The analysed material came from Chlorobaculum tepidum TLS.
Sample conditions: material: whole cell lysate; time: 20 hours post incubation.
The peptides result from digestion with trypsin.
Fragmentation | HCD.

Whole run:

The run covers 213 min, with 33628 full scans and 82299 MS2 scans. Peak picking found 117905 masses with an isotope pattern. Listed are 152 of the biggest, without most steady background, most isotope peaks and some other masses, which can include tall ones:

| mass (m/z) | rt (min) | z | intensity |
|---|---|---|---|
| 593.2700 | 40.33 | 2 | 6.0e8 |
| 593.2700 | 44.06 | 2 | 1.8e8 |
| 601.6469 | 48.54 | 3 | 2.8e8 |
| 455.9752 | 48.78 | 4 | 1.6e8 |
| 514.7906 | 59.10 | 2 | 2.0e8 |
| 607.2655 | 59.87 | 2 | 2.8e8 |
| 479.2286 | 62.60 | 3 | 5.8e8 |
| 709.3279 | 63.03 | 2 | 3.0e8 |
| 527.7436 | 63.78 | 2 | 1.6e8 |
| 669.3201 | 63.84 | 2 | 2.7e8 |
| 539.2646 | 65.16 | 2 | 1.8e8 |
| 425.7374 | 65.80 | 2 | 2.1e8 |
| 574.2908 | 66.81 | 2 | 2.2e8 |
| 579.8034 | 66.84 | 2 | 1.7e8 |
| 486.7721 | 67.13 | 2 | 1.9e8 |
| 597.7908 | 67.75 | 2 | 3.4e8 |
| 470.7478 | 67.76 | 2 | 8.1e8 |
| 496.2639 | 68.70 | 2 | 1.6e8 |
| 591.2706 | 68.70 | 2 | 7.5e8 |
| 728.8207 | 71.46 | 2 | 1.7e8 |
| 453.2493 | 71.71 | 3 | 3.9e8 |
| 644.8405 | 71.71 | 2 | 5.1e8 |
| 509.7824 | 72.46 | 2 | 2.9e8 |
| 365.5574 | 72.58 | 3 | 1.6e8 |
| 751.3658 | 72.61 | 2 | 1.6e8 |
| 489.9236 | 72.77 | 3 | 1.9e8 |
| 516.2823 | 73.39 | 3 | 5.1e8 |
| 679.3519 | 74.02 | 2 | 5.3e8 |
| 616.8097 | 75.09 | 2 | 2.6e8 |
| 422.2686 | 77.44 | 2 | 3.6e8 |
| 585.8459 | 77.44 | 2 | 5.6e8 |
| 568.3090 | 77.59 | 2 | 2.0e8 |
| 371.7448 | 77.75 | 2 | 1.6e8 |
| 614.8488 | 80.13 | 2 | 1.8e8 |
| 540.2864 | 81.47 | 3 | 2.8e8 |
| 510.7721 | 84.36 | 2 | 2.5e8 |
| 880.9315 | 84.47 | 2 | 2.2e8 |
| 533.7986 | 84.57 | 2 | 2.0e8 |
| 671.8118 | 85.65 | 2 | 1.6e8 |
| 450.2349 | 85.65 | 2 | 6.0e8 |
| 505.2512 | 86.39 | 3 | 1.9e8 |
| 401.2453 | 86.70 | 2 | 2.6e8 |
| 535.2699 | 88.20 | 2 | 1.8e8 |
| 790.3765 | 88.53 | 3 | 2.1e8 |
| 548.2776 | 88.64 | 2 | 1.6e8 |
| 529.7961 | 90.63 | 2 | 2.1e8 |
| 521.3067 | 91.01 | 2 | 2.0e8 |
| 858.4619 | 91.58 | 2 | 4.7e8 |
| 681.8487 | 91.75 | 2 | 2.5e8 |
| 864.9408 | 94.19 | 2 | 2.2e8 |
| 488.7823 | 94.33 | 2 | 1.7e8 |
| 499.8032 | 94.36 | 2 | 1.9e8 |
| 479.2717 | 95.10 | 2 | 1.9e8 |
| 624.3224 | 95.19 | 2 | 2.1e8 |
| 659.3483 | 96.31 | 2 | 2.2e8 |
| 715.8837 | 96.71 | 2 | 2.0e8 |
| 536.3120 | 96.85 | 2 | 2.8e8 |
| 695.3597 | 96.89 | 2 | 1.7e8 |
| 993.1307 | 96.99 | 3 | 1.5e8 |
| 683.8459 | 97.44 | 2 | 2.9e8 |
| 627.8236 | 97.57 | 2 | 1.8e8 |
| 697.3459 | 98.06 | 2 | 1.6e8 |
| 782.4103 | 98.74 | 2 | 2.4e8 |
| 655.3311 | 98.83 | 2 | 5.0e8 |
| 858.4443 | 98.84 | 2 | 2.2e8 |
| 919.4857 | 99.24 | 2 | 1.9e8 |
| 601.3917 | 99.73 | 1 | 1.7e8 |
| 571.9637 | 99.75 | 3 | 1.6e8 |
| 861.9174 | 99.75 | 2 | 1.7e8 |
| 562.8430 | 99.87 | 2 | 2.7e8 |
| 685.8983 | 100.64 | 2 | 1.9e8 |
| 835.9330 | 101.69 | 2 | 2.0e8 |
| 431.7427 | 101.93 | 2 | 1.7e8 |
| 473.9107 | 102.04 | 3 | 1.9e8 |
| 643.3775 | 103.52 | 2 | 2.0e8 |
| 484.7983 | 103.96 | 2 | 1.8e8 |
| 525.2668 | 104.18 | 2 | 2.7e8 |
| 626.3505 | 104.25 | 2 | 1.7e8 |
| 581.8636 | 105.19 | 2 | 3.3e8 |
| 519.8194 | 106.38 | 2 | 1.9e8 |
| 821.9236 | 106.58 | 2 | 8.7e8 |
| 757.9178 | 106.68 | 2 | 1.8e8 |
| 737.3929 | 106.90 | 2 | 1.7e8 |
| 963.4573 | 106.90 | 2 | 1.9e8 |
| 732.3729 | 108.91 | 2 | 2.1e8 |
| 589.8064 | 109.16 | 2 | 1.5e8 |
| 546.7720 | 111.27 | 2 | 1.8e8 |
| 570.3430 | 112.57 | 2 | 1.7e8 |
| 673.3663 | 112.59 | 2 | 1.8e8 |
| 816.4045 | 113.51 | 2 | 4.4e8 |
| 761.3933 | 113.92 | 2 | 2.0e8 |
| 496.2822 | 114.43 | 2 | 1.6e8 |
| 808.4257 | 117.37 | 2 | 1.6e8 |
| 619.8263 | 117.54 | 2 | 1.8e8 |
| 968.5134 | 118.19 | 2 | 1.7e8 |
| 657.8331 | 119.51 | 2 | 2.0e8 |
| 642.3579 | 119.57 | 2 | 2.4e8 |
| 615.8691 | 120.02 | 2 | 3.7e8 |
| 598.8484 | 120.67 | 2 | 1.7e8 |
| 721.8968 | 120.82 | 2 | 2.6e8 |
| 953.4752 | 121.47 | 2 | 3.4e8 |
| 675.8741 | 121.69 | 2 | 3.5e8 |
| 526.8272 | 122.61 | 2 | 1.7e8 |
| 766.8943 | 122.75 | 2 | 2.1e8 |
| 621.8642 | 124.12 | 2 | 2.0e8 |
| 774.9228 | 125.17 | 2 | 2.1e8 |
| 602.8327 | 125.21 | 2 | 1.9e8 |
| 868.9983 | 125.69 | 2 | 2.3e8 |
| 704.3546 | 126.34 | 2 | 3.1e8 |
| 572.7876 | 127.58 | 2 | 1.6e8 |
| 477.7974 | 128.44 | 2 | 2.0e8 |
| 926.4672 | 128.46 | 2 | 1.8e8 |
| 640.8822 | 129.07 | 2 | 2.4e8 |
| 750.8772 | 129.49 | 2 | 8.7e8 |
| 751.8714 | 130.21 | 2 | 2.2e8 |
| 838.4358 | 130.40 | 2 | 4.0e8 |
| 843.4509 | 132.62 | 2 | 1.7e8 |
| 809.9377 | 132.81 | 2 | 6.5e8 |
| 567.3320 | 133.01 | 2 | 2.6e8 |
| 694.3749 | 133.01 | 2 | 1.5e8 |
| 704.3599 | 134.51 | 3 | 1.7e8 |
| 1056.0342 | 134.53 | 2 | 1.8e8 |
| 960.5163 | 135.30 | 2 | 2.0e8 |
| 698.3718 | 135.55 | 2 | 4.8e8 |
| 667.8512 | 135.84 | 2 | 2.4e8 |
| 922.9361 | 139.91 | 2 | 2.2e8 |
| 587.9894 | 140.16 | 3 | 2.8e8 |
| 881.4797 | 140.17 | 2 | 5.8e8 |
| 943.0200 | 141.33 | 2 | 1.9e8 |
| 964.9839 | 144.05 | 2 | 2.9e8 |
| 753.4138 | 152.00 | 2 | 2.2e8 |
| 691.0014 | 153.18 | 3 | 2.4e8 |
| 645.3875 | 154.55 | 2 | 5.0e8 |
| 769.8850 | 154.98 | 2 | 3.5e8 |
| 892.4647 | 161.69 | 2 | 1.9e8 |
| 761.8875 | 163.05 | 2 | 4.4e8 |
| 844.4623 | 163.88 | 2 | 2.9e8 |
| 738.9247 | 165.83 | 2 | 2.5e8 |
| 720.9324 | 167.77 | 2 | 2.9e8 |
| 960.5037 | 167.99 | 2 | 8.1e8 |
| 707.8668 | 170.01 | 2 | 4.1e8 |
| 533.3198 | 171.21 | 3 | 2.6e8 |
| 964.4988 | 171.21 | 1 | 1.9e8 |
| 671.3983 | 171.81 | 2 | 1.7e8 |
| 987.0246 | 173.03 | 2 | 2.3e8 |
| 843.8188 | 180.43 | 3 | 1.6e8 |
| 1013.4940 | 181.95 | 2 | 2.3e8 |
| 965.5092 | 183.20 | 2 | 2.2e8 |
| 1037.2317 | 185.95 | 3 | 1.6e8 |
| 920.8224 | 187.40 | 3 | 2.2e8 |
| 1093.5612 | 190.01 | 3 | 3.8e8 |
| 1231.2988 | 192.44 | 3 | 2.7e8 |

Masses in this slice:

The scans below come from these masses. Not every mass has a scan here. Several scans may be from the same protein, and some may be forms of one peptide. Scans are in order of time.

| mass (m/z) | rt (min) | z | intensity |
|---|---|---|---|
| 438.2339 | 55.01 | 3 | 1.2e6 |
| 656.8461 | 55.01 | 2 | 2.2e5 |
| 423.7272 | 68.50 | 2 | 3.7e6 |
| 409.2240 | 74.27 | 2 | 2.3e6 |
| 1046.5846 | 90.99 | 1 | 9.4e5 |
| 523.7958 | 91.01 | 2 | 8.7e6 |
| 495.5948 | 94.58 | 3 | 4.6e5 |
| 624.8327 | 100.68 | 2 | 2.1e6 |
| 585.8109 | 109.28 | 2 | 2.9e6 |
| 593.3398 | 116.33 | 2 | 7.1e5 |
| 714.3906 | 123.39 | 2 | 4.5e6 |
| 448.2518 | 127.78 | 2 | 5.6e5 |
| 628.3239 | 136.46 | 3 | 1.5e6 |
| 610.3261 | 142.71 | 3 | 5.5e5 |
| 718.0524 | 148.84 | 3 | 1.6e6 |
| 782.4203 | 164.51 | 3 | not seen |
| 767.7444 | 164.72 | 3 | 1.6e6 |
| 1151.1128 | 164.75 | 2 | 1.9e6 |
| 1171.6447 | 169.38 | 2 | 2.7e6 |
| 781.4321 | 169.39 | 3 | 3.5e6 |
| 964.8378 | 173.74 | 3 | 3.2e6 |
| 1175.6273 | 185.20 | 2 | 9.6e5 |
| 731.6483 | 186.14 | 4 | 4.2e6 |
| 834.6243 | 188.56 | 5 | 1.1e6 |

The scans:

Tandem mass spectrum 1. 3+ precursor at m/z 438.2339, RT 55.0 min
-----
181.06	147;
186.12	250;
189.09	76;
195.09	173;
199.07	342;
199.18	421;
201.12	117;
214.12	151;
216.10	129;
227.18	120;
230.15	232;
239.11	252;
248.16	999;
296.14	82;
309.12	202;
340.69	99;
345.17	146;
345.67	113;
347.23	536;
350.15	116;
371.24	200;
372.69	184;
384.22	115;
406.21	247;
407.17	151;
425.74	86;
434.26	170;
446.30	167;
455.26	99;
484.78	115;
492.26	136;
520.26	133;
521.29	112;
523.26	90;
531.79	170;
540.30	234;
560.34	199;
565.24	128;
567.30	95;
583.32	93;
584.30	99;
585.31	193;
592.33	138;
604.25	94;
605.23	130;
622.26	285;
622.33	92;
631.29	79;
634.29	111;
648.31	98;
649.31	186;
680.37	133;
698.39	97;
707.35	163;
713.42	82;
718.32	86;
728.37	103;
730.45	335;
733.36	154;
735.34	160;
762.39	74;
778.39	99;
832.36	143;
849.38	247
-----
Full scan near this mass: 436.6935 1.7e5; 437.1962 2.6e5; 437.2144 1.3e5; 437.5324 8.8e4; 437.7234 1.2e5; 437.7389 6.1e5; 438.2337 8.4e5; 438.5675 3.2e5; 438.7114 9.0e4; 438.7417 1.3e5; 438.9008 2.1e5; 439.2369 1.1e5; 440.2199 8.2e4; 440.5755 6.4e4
Candidate sequences:
1) ESQTHGLNVVTK: 0.99
Peak labels: 186.12 = internal NV-CO, 189.09 = a2, 195.09 = internal HG, 199.07 = b2-H2O, 201.12 = internal VT, 214.12 = internal NV, 216.10 = internal SQ, 230.15 = y2-H2O, 239.11 = internal TH, 248.16 = y2, 296.14 = internal THG, 347.23 = y3, 384.22 = internal GLNV, 425.74 = y8-NH3++, 434.26 = y8++, 446.30 = y4, 484.78 = y9++, 540.30 = y10-NH3++, 560.34 = y5, 565.24 = b5-H2O, 583.32 = y11-H2O++, 592.33 = y11++, 622.26 = b6-H2O, 713.42 = y7-NH3, 730.45 = y7, 735.34 = b7-H2O, 849.38 = b8-H2O

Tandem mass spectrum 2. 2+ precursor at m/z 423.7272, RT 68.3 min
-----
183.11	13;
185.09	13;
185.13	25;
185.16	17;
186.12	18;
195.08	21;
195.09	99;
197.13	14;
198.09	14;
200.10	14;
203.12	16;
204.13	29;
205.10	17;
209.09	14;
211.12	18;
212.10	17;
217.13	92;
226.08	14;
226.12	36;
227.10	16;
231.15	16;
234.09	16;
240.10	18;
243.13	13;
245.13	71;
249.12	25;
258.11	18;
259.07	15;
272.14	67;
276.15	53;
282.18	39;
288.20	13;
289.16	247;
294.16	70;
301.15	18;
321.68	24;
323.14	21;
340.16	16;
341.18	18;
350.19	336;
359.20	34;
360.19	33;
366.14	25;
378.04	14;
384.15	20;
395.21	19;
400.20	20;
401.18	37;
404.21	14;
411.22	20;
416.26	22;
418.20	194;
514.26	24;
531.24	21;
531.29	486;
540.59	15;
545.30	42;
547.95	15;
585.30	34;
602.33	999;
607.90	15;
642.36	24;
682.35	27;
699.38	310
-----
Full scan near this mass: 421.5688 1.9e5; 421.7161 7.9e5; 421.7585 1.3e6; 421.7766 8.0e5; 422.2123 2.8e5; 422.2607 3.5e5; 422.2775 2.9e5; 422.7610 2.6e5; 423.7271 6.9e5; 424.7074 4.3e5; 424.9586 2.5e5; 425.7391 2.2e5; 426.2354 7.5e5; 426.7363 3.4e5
Candidate sequences:
1) FPAIENR: 0.99
Peak labels: 185.13 = internal AI, 217.13 = a2, 243.13 = internal IE, 245.13 = b2, 272.14 = y2-NH3, 282.18 = internal PAI, 289.16 = y2, 341.18 = y6-H2O++, 350.19 = y6++, 400.20 = y3-H2O, 401.18 = y3-NH3, 411.22 = internal PAIE, 418.20 = y3, 514.26 = y4-NH3, 531.29 = y4, 585.30 = y5-NH3, 602.33 = y5, 682.35 = y6-NH3, 699.38 = y6

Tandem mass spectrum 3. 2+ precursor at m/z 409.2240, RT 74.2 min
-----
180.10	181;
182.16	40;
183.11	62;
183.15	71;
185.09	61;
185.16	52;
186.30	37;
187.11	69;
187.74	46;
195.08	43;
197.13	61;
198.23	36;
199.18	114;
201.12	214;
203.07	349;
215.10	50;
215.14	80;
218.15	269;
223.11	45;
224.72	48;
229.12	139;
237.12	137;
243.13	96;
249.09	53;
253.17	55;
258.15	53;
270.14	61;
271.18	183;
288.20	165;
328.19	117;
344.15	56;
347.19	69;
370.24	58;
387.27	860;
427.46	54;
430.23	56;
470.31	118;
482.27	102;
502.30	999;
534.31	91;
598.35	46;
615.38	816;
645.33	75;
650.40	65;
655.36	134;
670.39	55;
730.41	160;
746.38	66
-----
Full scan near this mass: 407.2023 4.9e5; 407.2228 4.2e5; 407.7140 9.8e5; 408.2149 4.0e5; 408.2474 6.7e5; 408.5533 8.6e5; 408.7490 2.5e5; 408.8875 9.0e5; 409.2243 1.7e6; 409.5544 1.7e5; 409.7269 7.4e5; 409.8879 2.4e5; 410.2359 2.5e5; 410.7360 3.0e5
Candidate sequences:
1) SDLDVIR: 0.99
Peak labels: 187.11 = internal DV-CO, 201.12 = internal DL-CO, 203.07 = b2, 215.10 = internal DV, 229.12 = internal DL, 271.18 = y2-NH3, 288.20 = y2, 328.19 = internal LDV, 344.15 = internal DLD, 370.24 = y3-NH3, 387.27 = y3, 502.30 = y4, 598.35 = y5-NH3, 615.38 = y5, 730.41 = y6

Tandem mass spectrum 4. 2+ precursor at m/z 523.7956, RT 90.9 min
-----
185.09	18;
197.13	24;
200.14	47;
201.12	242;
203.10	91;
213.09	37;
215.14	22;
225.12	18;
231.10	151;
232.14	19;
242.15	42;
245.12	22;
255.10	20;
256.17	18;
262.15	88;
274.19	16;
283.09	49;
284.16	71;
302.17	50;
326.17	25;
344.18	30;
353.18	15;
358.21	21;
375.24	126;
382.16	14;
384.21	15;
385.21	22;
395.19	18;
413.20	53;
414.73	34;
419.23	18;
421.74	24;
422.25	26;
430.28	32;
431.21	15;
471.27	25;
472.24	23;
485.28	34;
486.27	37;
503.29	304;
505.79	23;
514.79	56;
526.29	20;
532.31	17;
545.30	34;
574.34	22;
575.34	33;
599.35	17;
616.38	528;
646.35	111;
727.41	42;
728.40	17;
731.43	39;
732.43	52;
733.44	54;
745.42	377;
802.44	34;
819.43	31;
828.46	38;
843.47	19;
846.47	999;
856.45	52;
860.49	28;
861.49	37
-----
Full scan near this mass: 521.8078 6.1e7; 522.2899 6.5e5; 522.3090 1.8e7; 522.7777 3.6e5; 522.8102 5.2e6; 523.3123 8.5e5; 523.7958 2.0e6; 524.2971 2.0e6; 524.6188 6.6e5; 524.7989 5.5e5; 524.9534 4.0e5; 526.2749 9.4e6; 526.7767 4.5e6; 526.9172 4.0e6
Candidate sequences:
1) SLTELQLSR: 0.99
Peak labels: 197.13 = internal LT-H2O, 201.12 = b2, 203.10 = internal TE-CO, 213.09 = internal TE-H2O, 215.14 = internal LT, 231.10 = internal TE, 242.15 = internal LQ, 245.12 = y2-NH3, 262.15 = y2, 284.16 = b3-H2O, 302.17 = b3, 326.17 = internal LTE-H2O, 344.18 = internal LTE, 358.21 = y3-NH3, 375.24 = y3, 413.20 = b4-H2O, 414.73 = y7-H2O++, 431.21 = b4, 471.27 = y8-H2O++, 472.24 = internal TELQ, 485.28 = y4-H2O, 486.27 = y4-NH3, 503.29 = y4, 514.79 = parent-H2O++, 526.29 = b5-H2O, 599.35 = y5-NH3, 616.38 = y5, 727.41 = y6-H2O, 728.40 = y6-NH3, 745.42 = y6, 828.46 = y7-H2O, 846.47 = y7

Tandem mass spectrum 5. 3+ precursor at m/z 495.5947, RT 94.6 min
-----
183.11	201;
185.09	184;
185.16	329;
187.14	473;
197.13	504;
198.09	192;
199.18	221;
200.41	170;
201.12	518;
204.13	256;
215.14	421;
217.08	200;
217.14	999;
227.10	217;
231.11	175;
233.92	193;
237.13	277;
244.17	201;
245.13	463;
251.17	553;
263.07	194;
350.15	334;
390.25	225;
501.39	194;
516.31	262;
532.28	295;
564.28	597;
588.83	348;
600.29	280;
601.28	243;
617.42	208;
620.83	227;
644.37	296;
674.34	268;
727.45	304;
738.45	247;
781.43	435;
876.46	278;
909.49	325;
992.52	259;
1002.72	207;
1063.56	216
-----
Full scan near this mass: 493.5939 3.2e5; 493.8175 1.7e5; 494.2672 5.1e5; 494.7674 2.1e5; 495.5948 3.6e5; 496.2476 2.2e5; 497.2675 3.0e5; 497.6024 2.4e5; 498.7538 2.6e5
Candidate sequences:
1) LMIAM(+15.99)QHQILDR: 0.99
Peak labels: 217.14 = a2, 245.13 = b2, 516.31 = y4, 532.28 = y9-CH4SO++, 564.28 = y9++, 588.83 = y10-CH4SO++, 620.83 = y10++, 644.37 = y5, 781.43 = y6, 909.49 = y7, 992.52 = y8-CH4SO, 1063.56 = y9-CH4SO

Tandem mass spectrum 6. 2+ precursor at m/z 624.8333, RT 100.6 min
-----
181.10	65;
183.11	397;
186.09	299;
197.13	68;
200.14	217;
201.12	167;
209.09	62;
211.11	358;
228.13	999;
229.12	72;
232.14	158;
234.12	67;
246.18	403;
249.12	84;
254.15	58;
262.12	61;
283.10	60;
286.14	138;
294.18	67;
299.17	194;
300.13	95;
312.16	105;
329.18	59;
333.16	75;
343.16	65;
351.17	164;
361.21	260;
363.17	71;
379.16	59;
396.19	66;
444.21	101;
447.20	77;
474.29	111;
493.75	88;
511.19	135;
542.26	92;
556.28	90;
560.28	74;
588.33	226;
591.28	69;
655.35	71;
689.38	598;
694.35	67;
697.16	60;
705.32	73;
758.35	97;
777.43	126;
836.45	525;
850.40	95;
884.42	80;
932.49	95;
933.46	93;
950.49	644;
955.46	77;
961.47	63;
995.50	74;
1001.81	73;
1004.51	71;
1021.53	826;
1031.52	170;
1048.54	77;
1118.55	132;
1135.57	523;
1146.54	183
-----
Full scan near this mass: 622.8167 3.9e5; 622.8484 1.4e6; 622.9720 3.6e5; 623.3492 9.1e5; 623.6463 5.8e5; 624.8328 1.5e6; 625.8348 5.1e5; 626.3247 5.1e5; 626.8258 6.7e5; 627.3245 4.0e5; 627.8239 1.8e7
Candidate sequences:
1) INANFTNLDVK: 0.99
Peak labels: 186.09 = internal NA, 200.14 = a2, 201.12 = internal LD-CO, 211.11 = b2-NH3, 228.13 = b2, 229.12 = internal LD, 234.12 = internal NF-CO, 246.18 = y2, 249.12 = internal FT, 262.12 = internal NF, 299.17 = b3, 300.13 = internal NAN, 329.18 = internal TNL, 333.16 = internal ANF, 343.16 = internal NLD, 361.21 = y3, 363.17 = internal NFT, 396.19 = b4-NH3, 444.21 = internal TNLD, 447.20 = internal NANF, 474.29 = y4, 560.28 = b5, 588.33 = y5, 689.38 = y6, 758.35 = b7-NH3, 836.45 = y7, 932.49 = y8-H2O, 933.46 = y8-NH3, 950.49 = y8, 1004.51 = y9-NH3, 1021.53 = y9, 1118.55 = y10-NH3, 1135.57 = y10

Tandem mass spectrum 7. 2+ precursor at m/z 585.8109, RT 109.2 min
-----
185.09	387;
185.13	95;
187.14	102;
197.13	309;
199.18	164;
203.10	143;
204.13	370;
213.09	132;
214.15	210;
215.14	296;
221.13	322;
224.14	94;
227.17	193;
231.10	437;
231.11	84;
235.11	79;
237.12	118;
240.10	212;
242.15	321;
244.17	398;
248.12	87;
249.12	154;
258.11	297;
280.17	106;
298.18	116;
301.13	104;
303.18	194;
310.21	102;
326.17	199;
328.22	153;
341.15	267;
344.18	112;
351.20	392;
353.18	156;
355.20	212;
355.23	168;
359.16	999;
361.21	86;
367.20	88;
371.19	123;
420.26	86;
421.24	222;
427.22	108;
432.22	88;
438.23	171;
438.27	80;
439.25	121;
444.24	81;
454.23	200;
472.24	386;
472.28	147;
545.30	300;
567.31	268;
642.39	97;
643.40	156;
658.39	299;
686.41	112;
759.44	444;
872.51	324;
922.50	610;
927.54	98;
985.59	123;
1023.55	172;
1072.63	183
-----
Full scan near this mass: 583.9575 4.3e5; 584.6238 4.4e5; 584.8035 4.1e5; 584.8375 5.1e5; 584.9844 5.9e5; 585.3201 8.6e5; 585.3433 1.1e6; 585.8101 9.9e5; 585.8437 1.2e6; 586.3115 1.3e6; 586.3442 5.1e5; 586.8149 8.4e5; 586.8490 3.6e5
Candidate sequences:
1) FTYTLLEQR: 0.99
Peak labels: 221.13 = a2, 231.11 = b2-H2O, 249.12 = b2, 303.18 = y2, 432.22 = y3, 545.30 = y4, 658.39 = y5, 759.44 = y6, 922.50 = y7, 1023.55 = y8

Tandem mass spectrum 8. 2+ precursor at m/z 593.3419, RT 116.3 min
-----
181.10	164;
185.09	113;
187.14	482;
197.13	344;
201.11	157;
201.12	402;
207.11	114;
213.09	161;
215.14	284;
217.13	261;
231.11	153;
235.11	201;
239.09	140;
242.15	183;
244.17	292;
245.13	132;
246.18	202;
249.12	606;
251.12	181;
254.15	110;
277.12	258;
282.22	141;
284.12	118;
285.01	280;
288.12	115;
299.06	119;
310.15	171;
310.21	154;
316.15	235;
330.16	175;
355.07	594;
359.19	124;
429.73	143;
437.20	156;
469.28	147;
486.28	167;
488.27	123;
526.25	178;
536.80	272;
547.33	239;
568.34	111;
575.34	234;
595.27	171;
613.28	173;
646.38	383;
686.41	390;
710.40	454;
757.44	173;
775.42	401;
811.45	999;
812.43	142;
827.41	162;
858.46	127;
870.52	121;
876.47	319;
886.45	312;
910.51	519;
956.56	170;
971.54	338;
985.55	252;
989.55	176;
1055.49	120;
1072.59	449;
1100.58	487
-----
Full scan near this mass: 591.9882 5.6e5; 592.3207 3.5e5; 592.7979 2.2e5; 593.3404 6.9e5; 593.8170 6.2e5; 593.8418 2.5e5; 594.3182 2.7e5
Candidate sequences:
1) ISDIAPLESLK: 0.99
Peak labels: 201.12 = b2, 316.15 = b3, 536.80 = y10++, 686.41 = y6, 757.44 = y7, 870.52 = y8, 985.55 = y9, 1072.59 = y10

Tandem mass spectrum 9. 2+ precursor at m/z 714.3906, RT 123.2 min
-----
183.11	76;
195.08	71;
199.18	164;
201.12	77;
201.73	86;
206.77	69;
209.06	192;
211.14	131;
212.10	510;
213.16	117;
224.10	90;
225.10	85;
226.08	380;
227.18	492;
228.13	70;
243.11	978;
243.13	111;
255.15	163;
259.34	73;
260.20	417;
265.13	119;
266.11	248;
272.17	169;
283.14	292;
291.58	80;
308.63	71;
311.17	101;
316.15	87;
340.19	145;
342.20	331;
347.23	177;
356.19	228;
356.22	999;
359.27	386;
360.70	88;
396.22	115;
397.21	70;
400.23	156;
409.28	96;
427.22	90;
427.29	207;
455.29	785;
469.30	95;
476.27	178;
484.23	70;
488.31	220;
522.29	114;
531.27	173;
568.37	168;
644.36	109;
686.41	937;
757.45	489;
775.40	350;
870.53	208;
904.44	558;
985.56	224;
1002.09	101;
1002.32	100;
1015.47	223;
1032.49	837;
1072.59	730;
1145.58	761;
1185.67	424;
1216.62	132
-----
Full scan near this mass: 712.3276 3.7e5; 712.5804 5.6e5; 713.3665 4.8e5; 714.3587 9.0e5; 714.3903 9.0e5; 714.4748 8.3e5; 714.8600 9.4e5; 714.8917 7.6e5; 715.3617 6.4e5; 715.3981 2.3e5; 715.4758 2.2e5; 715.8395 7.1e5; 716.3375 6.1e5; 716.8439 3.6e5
Against scan 8, this peptide measures about 242.10 Da heavier. The peaks in common include scan 8's y6, y7, y8, y9 and y10.
Candidate sequences:
1) NQISDIAPLESLK: 0.99
Peak labels: 225.10 = b2-H2O, 226.08 = b2-NH3, 243.11 = b2, 260.20 = y2, 316.15 = internal ISD, 340.19 = internal PLE, 347.23 = y3, 356.19 = b3, 397.21 = internal DIAP, 427.22 = internal PLES, 476.27 = y4, 686.41 = y6, 757.45 = y7, 870.53 = y8, 985.56 = y9, 1072.59 = y10, 1185.67 = y11

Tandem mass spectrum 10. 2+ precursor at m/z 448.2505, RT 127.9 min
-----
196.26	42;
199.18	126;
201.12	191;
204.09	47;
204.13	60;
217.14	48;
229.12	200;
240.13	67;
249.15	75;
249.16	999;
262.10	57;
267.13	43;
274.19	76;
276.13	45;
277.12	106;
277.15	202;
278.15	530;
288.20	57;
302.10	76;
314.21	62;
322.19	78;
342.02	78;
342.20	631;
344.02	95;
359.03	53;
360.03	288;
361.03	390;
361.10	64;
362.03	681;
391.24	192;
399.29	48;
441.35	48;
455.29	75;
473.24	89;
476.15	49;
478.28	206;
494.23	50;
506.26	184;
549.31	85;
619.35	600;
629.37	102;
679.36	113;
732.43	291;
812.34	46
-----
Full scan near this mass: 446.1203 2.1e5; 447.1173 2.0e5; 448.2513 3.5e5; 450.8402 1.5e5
Candidate sequences:
1) YLLDIMK: 0.99
Peak labels: 249.16 = a2, 277.15 = b2, 278.15 = y2, 342.20 = internal LLD, 391.24 = y3, 455.29 = internal LLDI, 473.24 = internal LDIM, 506.26 = y4, 619.35 = y5, 732.43 = y6

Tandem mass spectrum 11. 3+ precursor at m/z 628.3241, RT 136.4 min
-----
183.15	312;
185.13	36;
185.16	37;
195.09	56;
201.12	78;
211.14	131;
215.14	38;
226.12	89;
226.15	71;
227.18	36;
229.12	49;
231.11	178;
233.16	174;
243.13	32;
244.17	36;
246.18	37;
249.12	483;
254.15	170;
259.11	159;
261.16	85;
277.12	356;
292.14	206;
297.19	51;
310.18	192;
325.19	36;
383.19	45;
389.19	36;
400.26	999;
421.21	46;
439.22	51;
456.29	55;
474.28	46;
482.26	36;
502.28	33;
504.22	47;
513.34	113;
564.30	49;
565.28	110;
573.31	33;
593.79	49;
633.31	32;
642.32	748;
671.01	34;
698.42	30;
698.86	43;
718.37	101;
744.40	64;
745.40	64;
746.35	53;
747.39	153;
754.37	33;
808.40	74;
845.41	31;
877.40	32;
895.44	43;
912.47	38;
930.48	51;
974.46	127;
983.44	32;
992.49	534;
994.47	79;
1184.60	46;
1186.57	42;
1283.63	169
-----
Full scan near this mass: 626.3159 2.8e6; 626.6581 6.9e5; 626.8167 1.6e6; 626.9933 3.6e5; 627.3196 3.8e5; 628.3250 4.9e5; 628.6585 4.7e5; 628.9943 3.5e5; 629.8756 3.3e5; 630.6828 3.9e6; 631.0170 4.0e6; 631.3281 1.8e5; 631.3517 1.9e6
Candidate sequences:
1) EFIPLPGHPDELVEYK: 0.99
Peak labels: 183.15 = internal IP-CO, 195.09 = internal GH, 201.12 = internal VE-CO, 211.14 = internal IP, 215.14 = internal EL-CO, 229.12 = internal VE, 233.16 = internal FI-CO, 243.13 = internal EL, 249.12 = a2, 259.11 = b2-H2O, 261.16 = internal FI, 277.12 = b2, 292.14 = internal PGH, 310.18 = y2, 389.19 = internal PGHP, 421.21 = y3-H2O, 439.22 = y3, 502.28 = internal PLPGH, 504.22 = internal PGHPD, 565.28 = y9++, 593.79 = y10++, 633.31 = y11-H2O++, 642.32 = y11++, 698.86 = y12++, 747.39 = y13++, 895.44 = y7, 992.49 = y8, 1186.57 = y10, 1283.63 = y11

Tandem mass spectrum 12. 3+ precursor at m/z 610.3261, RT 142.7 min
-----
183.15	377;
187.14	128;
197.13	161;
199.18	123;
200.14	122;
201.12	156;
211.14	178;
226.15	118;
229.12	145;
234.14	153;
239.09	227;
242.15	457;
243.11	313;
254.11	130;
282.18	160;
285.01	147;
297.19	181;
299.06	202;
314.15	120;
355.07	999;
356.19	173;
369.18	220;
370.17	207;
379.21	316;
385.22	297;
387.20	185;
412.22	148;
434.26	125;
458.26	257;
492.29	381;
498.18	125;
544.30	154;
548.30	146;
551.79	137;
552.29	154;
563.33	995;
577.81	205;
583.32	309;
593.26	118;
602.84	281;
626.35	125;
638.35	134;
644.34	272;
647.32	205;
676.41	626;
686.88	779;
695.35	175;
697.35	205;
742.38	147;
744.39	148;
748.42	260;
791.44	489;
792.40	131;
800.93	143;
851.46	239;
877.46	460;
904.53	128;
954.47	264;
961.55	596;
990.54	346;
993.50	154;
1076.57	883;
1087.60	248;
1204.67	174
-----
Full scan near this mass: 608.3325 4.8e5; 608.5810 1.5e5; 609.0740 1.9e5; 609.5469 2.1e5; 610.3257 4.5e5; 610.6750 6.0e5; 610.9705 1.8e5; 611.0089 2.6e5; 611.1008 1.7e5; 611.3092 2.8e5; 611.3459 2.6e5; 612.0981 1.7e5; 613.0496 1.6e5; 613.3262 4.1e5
Candidate sequences:
1) NQISDIAPLESLNSLSK: 0.90
Peak labels: 234.14 = y2, 243.11 = b2, 356.19 = b3, 434.26 = y4, 544.30 = y10++, 548.30 = y5, 742.38 = b7, 748.42 = y7, 877.46 = y8, 990.54 = y9, 1087.60 = y10
Looks chimeric with: KTLDPAKDGLDIALFGR, charge 3, m/z 610.67; its peaks: 379.21 = y3, 458.26 = b4, 492.29 = y4, 563.33 = y5, 626.35 = b6, 676.41 = y6, 904.53 = y8, 961.55 = y9, 1076.57 = y10, 1204.67 = y11

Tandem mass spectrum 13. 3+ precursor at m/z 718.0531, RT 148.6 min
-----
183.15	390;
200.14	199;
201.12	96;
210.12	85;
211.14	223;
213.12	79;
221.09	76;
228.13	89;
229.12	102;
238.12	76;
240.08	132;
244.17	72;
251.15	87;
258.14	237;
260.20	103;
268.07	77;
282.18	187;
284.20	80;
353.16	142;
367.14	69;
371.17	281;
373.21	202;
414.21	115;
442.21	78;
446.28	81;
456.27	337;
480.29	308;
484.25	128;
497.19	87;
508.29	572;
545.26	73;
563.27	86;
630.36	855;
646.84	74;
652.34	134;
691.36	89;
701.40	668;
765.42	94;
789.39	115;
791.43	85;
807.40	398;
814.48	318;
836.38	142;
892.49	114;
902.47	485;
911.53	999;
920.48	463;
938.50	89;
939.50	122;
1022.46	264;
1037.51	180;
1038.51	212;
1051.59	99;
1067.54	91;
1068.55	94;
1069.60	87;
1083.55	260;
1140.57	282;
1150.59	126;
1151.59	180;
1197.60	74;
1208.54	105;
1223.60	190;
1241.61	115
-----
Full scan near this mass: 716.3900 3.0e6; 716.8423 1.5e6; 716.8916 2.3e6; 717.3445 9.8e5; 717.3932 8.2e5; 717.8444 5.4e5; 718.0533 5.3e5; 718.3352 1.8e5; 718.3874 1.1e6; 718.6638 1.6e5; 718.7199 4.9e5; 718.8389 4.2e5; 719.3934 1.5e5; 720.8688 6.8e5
Candidate sequences:
1) SAVLHPDSIYGTPLAPSWIK: 0.99
Peak labels: 183.15 = internal PL-CO, 201.12 = internal SI, 211.14 = internal PL, 221.09 = internal YG, 251.15 = internal LH, 258.14 = b3, 260.20 = y2, 282.18 = internal PLA, 284.20 = internal AVL, 353.16 = internal PSW-H2O, 371.17 = internal PSW, 442.21 = internal APSW, 446.28 = y3, 456.27 = y8++, 480.29 = a5, 484.25 = internal PSWI, 508.29 = b5, 630.36 = y5, 652.34 = internal PLAPSW, 701.40 = y6, 789.39 = b8-H2O, 807.40 = b8, 814.48 = y7, 892.49 = a9, 902.47 = b9-H2O, 911.53 = y8, 920.48 = b9, 939.50 = y17-NH3++, 1051.59 = y10-H2O, 1069.60 = y10, 1083.55 = b10, 1140.57 = b11, 1223.60 = b12-H2O, 1241.61 = b12

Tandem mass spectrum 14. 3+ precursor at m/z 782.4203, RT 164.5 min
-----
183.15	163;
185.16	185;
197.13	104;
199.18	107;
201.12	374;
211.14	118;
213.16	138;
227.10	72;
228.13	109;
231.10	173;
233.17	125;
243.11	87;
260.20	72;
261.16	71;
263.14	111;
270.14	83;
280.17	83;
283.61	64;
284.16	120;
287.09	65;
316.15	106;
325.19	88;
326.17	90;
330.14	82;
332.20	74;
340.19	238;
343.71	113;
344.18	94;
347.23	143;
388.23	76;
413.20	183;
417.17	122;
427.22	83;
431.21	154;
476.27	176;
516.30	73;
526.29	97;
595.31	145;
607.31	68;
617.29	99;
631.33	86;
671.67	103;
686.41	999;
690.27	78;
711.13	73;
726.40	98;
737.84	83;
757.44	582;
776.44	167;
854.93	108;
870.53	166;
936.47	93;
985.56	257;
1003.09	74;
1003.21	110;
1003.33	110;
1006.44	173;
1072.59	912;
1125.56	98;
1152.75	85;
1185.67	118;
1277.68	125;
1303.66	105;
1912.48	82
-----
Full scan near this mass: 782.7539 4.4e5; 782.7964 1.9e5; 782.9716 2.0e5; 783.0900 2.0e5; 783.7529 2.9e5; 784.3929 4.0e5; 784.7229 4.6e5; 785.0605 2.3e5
Relative to scan 9, this peptide measures about 917.47 Da heavier. Shared peaks include that scan's y3, y4, y6, y7, y8, y9, y10 and y11.
Candidate sequences:
1) SLTELSLSSNQISDIAPLESLK: 0.99
Peak labels: 183.15 = internal PL-CO, 201.12 = b2, 211.14 = internal PL, 231.10 = internal TE, 243.11 = internal NQ, 260.20 = y2, 284.16 = b3-H2O, 316.15 = internal ISD, 326.17 = internal LTE-H2O, 330.14 = internal SNQ, 340.19 = internal PLE, 343.71 = y6++, 344.18 = internal LTE, 347.23 = y3, 413.20 = b4-H2O, 417.17 = internal SSNQ, 427.22 = internal PLES, 431.21 = b4, 476.27 = y4, 526.29 = b5-H2O, 631.33 = b6, 686.41 = y6, 726.40 = b7-H2O, 757.44 = y7, 870.53 = y8, 985.56 = y9, 1072.59 = y10, 1185.67 = y11

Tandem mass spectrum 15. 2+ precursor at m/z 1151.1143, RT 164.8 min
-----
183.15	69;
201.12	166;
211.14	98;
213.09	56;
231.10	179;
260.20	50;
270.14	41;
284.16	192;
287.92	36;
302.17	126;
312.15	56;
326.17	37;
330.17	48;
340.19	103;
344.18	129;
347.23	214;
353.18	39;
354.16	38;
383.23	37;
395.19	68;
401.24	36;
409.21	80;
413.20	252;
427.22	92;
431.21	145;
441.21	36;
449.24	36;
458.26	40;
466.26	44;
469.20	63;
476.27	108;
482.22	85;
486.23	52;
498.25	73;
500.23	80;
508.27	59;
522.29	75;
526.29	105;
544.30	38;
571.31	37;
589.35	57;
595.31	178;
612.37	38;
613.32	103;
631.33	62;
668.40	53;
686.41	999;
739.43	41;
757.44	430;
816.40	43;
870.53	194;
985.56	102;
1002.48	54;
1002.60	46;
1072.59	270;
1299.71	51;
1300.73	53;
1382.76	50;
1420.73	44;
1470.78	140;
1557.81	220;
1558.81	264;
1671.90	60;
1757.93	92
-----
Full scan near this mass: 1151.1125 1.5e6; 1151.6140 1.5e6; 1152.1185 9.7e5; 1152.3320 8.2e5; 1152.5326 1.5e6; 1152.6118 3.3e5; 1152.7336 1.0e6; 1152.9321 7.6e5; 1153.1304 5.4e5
Relative to scan 8, this peptide measures about 1115.54 Da heavier. Shared peaks include scan 8's y6, y7, y8, y9 and y10.
Candidate sequences:
1) SLTELSLSGNNISDIAPLESLK: 0.99
Peak labels: 183.15 = internal PL-CO, 201.12 = b2, 211.14 = internal PL, 213.09 = internal TE-H2O, 231.10 = internal TE, 260.20 = y2, 284.16 = b3-H2O, 302.17 = b3, 312.15 = internal ELS-H2O, 326.17 = internal LTE-H2O, 330.17 = internal ELS, 340.19 = internal PLE, 344.18 = internal LTE, 347.23 = y3, 401.24 = internal LSLS, 413.20 = b4-H2O, 427.22 = internal PLES, 431.21 = b4, 458.26 = y4-H2O, 476.27 = y4, 526.29 = b5-H2O, 544.30 = b5, 589.35 = y5, 613.32 = b6-H2O, 631.33 = b6, 668.40 = y6-H2O, 686.41 = y6, 739.43 = y7-H2O, 757.44 = y7, 870.53 = y8, 985.56 = y9, 1072.59 = y10, 1299.71 = y12, 1300.73 = y12 M+1, 1470.78 = y14, 1557.81 = y15, 1558.81 = y15 M+1, 1757.93 = y17

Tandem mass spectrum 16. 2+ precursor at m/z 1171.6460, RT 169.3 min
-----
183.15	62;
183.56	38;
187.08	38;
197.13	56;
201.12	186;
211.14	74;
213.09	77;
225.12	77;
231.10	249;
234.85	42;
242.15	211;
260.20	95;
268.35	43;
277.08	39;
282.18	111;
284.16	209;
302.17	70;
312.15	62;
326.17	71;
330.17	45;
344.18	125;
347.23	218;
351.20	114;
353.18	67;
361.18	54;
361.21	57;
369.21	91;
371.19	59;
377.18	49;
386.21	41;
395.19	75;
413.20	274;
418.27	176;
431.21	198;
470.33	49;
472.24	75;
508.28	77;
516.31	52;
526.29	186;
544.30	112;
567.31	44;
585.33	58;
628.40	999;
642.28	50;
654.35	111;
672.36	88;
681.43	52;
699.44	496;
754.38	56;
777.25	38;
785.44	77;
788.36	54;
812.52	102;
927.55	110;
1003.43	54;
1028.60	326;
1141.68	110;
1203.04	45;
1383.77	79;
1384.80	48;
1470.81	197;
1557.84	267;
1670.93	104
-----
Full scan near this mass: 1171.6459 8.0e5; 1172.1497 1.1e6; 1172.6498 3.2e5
Candidate sequences:
1) SLTELQLSSNQITDIAPLASLK: 0.99
Peak labels: 183.15 = internal PL-CO, 201.12 = b2, 211.14 = internal PL, 213.09 = internal TE-H2O, 231.10 = internal TE, 242.15 = internal LQ, 260.20 = y2, 282.18 = internal IAP, 284.16 = b3-H2O, 302.17 = b3, 312.15 = internal ITD-H2O, 326.17 = internal LTE-H2O, 330.17 = internal ITD, 344.18 = internal LTE, 347.23 = y3, 353.18 = internal ELQ-H2O, 369.21 = internal PLAS, 371.19 = internal ELQ, 413.20 = b4-H2O, 418.27 = y4, 431.21 = b4, 472.24 = internal TELQ, 516.31 = a5, 526.29 = b5-H2O, 544.30 = b5, 628.40 = y6, 654.35 = b6-H2O, 672.36 = b6, 681.43 = y7-H2O, 699.44 = y7, 785.44 = b7, 812.52 = y8, 927.55 = y9, 1028.60 = y10, 1141.68 = y11, 1383.77 = y13, 1470.81 = y14, 1557.84 = y15, 1670.93 = y16

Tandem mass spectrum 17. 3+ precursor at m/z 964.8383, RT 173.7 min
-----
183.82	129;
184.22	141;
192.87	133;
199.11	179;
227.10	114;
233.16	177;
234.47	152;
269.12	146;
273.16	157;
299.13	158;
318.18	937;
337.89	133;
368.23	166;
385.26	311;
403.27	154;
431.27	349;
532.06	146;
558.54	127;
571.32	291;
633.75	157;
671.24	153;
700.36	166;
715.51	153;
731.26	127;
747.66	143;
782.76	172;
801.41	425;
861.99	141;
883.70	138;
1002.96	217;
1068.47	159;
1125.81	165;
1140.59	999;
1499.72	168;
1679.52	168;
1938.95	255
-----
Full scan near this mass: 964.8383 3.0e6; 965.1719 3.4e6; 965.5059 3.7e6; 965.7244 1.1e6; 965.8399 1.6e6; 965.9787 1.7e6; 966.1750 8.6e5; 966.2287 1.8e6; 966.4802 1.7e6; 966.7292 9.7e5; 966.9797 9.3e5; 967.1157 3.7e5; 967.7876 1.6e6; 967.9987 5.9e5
Candidate sequences:
1) GLFIIPSNLPTQIDNEPEITEGEPLR: 0.90
Peak labels: 199.11 = internal PT, 227.10 = internal EP, 299.13 = internal PSN, 318.18 = b3, 368.23 = y3-NH3, 385.26 = y3, 403.27 = a4, 431.27 = b4, 571.32 = y5, 700.36 = y6, 801.41 = y7, 1140.59 = y10

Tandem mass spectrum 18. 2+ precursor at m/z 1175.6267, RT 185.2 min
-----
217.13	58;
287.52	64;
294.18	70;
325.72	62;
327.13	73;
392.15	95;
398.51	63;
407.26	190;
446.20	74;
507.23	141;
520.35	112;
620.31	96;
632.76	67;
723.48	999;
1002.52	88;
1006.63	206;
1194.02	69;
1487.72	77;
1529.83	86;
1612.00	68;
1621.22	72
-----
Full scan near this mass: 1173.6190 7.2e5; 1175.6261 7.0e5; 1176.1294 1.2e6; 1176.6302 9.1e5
Candidate sequences:
1) YYNNVAPFFDLPSVPPVLLGK: 0.60
Peak labels: 294.18 = internal VPP, 327.13 = b2, 392.15 = internal YNN, 407.26 = internal PPVL, 507.23 = internal PFFD, 520.35 = internal PPVLL, 620.31 = internal PFFDL, 723.48 = y7, 1006.63 = y10

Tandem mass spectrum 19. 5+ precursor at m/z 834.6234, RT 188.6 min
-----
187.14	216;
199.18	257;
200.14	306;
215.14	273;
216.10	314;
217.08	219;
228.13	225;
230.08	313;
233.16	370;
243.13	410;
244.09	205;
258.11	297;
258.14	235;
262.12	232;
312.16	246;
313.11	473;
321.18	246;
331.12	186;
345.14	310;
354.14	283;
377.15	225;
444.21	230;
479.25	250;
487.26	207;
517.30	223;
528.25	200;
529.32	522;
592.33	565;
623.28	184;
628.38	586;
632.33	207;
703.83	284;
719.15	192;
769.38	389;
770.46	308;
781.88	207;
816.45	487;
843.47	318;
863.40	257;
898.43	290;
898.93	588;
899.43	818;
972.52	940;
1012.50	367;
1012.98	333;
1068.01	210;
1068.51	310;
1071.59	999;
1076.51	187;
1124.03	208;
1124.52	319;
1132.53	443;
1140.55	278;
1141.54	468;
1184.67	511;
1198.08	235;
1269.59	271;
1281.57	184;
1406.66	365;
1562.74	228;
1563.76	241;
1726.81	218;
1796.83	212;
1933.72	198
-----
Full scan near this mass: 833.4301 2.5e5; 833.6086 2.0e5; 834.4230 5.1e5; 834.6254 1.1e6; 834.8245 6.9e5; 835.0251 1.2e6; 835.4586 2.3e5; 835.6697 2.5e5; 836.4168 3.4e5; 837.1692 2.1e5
Candidate sequences: unassigned

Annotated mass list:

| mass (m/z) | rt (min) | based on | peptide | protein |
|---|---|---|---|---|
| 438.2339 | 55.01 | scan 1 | ESQTHGLNVVTK | non-specific serine/threonine protein kinase (Q8KC98) |
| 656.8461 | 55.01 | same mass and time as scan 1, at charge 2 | ESQTHGLNVVTK | non-specific serine/threonine protein kinase (Q8KC98) |
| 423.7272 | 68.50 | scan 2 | FPAIENR | non-specific serine/threonine protein kinase (Q8KC98) |
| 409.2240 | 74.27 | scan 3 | SDLDVIR | non-specific serine/threonine protein kinase (Q8KC98) |
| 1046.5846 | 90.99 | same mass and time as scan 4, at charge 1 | SLTELQLSR | non-specific serine/threonine protein kinase (Q8KC98) |
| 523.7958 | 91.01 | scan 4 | SLTELQLSR | non-specific serine/threonine protein kinase (Q8KC98) |
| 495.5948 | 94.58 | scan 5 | LMIAM(+15.99)QHQILDR | non-specific serine/threonine protein kinase (Q8KC98) |
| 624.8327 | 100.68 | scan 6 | INANFTNLDVK | non-specific serine/threonine protein kinase (Q8KC98) |
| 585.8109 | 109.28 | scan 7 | FTYTLLEQR | non-specific serine/threonine protein kinase (Q8KC98) |
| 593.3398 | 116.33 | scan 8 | ISDIAPLESLK | non-specific serine/threonine protein kinase (Q8KC98) |
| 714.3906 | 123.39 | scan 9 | NQISDIAPLESLK | non-specific serine/threonine protein kinase (Q8KC98) |
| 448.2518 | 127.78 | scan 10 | YLLDIMK | non-specific serine/threonine protein kinase (Q8KC98) |
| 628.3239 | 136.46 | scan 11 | EFIPLPGHPDELVEYK | non-specific serine/threonine protein kinase (Q8KC98) |
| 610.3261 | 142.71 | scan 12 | NQISDIAPLESLNSLSK | non-specific serine/threonine protein kinase (Q8KC98) |
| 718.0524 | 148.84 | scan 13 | SAVLHPDSIYGTPLAPSWIK | non-specific serine/threonine protein kinase (Q8KC98) |
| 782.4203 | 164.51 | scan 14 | SLTELSLSSNQISDIAPLESLK | non-specific serine/threonine protein kinase (Q8KC98) |
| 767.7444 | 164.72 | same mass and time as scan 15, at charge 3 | SLTELSLSGNNISDIAPLESLK | non-specific serine/threonine protein kinase (Q8KC98) |
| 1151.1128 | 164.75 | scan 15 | SLTELSLSGNNISDIAPLESLK | non-specific serine/threonine protein kinase (Q8KC98) |
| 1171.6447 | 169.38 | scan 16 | SLTELQLSSNQITDIAPLASLK | non-specific serine/threonine protein kinase (Q8KC98) |
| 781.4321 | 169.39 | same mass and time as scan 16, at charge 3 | SLTELQLSSNQITDIAPLASLK | non-specific serine/threonine protein kinase (Q8KC98) |
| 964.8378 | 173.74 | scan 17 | GLFIIPSNLPTQIDNEPEITEGEPLR | non-specific serine/threonine protein kinase (Q8KC98) |
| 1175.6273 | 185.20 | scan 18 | YYNNVAPFFDLPSVPPVLLGK (uncertain) | non-specific serine/threonine protein kinase (Q8KC98), if the peptide is right |
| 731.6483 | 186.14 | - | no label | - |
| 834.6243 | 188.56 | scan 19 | no label | - |

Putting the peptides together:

- Scans 1, 2, 3, 4, 5, 6, 7, 8, 9, 10, 11, 12, 13, 14, 15, 16 and 17: 17 peptides of non-specific serine/threonine protein kinase (CT1526, Q8KC98). These scans cover residues 2-8, 119-173, 196-226, 271-287, 481-492, 588-594, 615-634, 746-761, 772-797, 813-824 and 879-905 of its 1102 residues. Scan 18 may belong here too.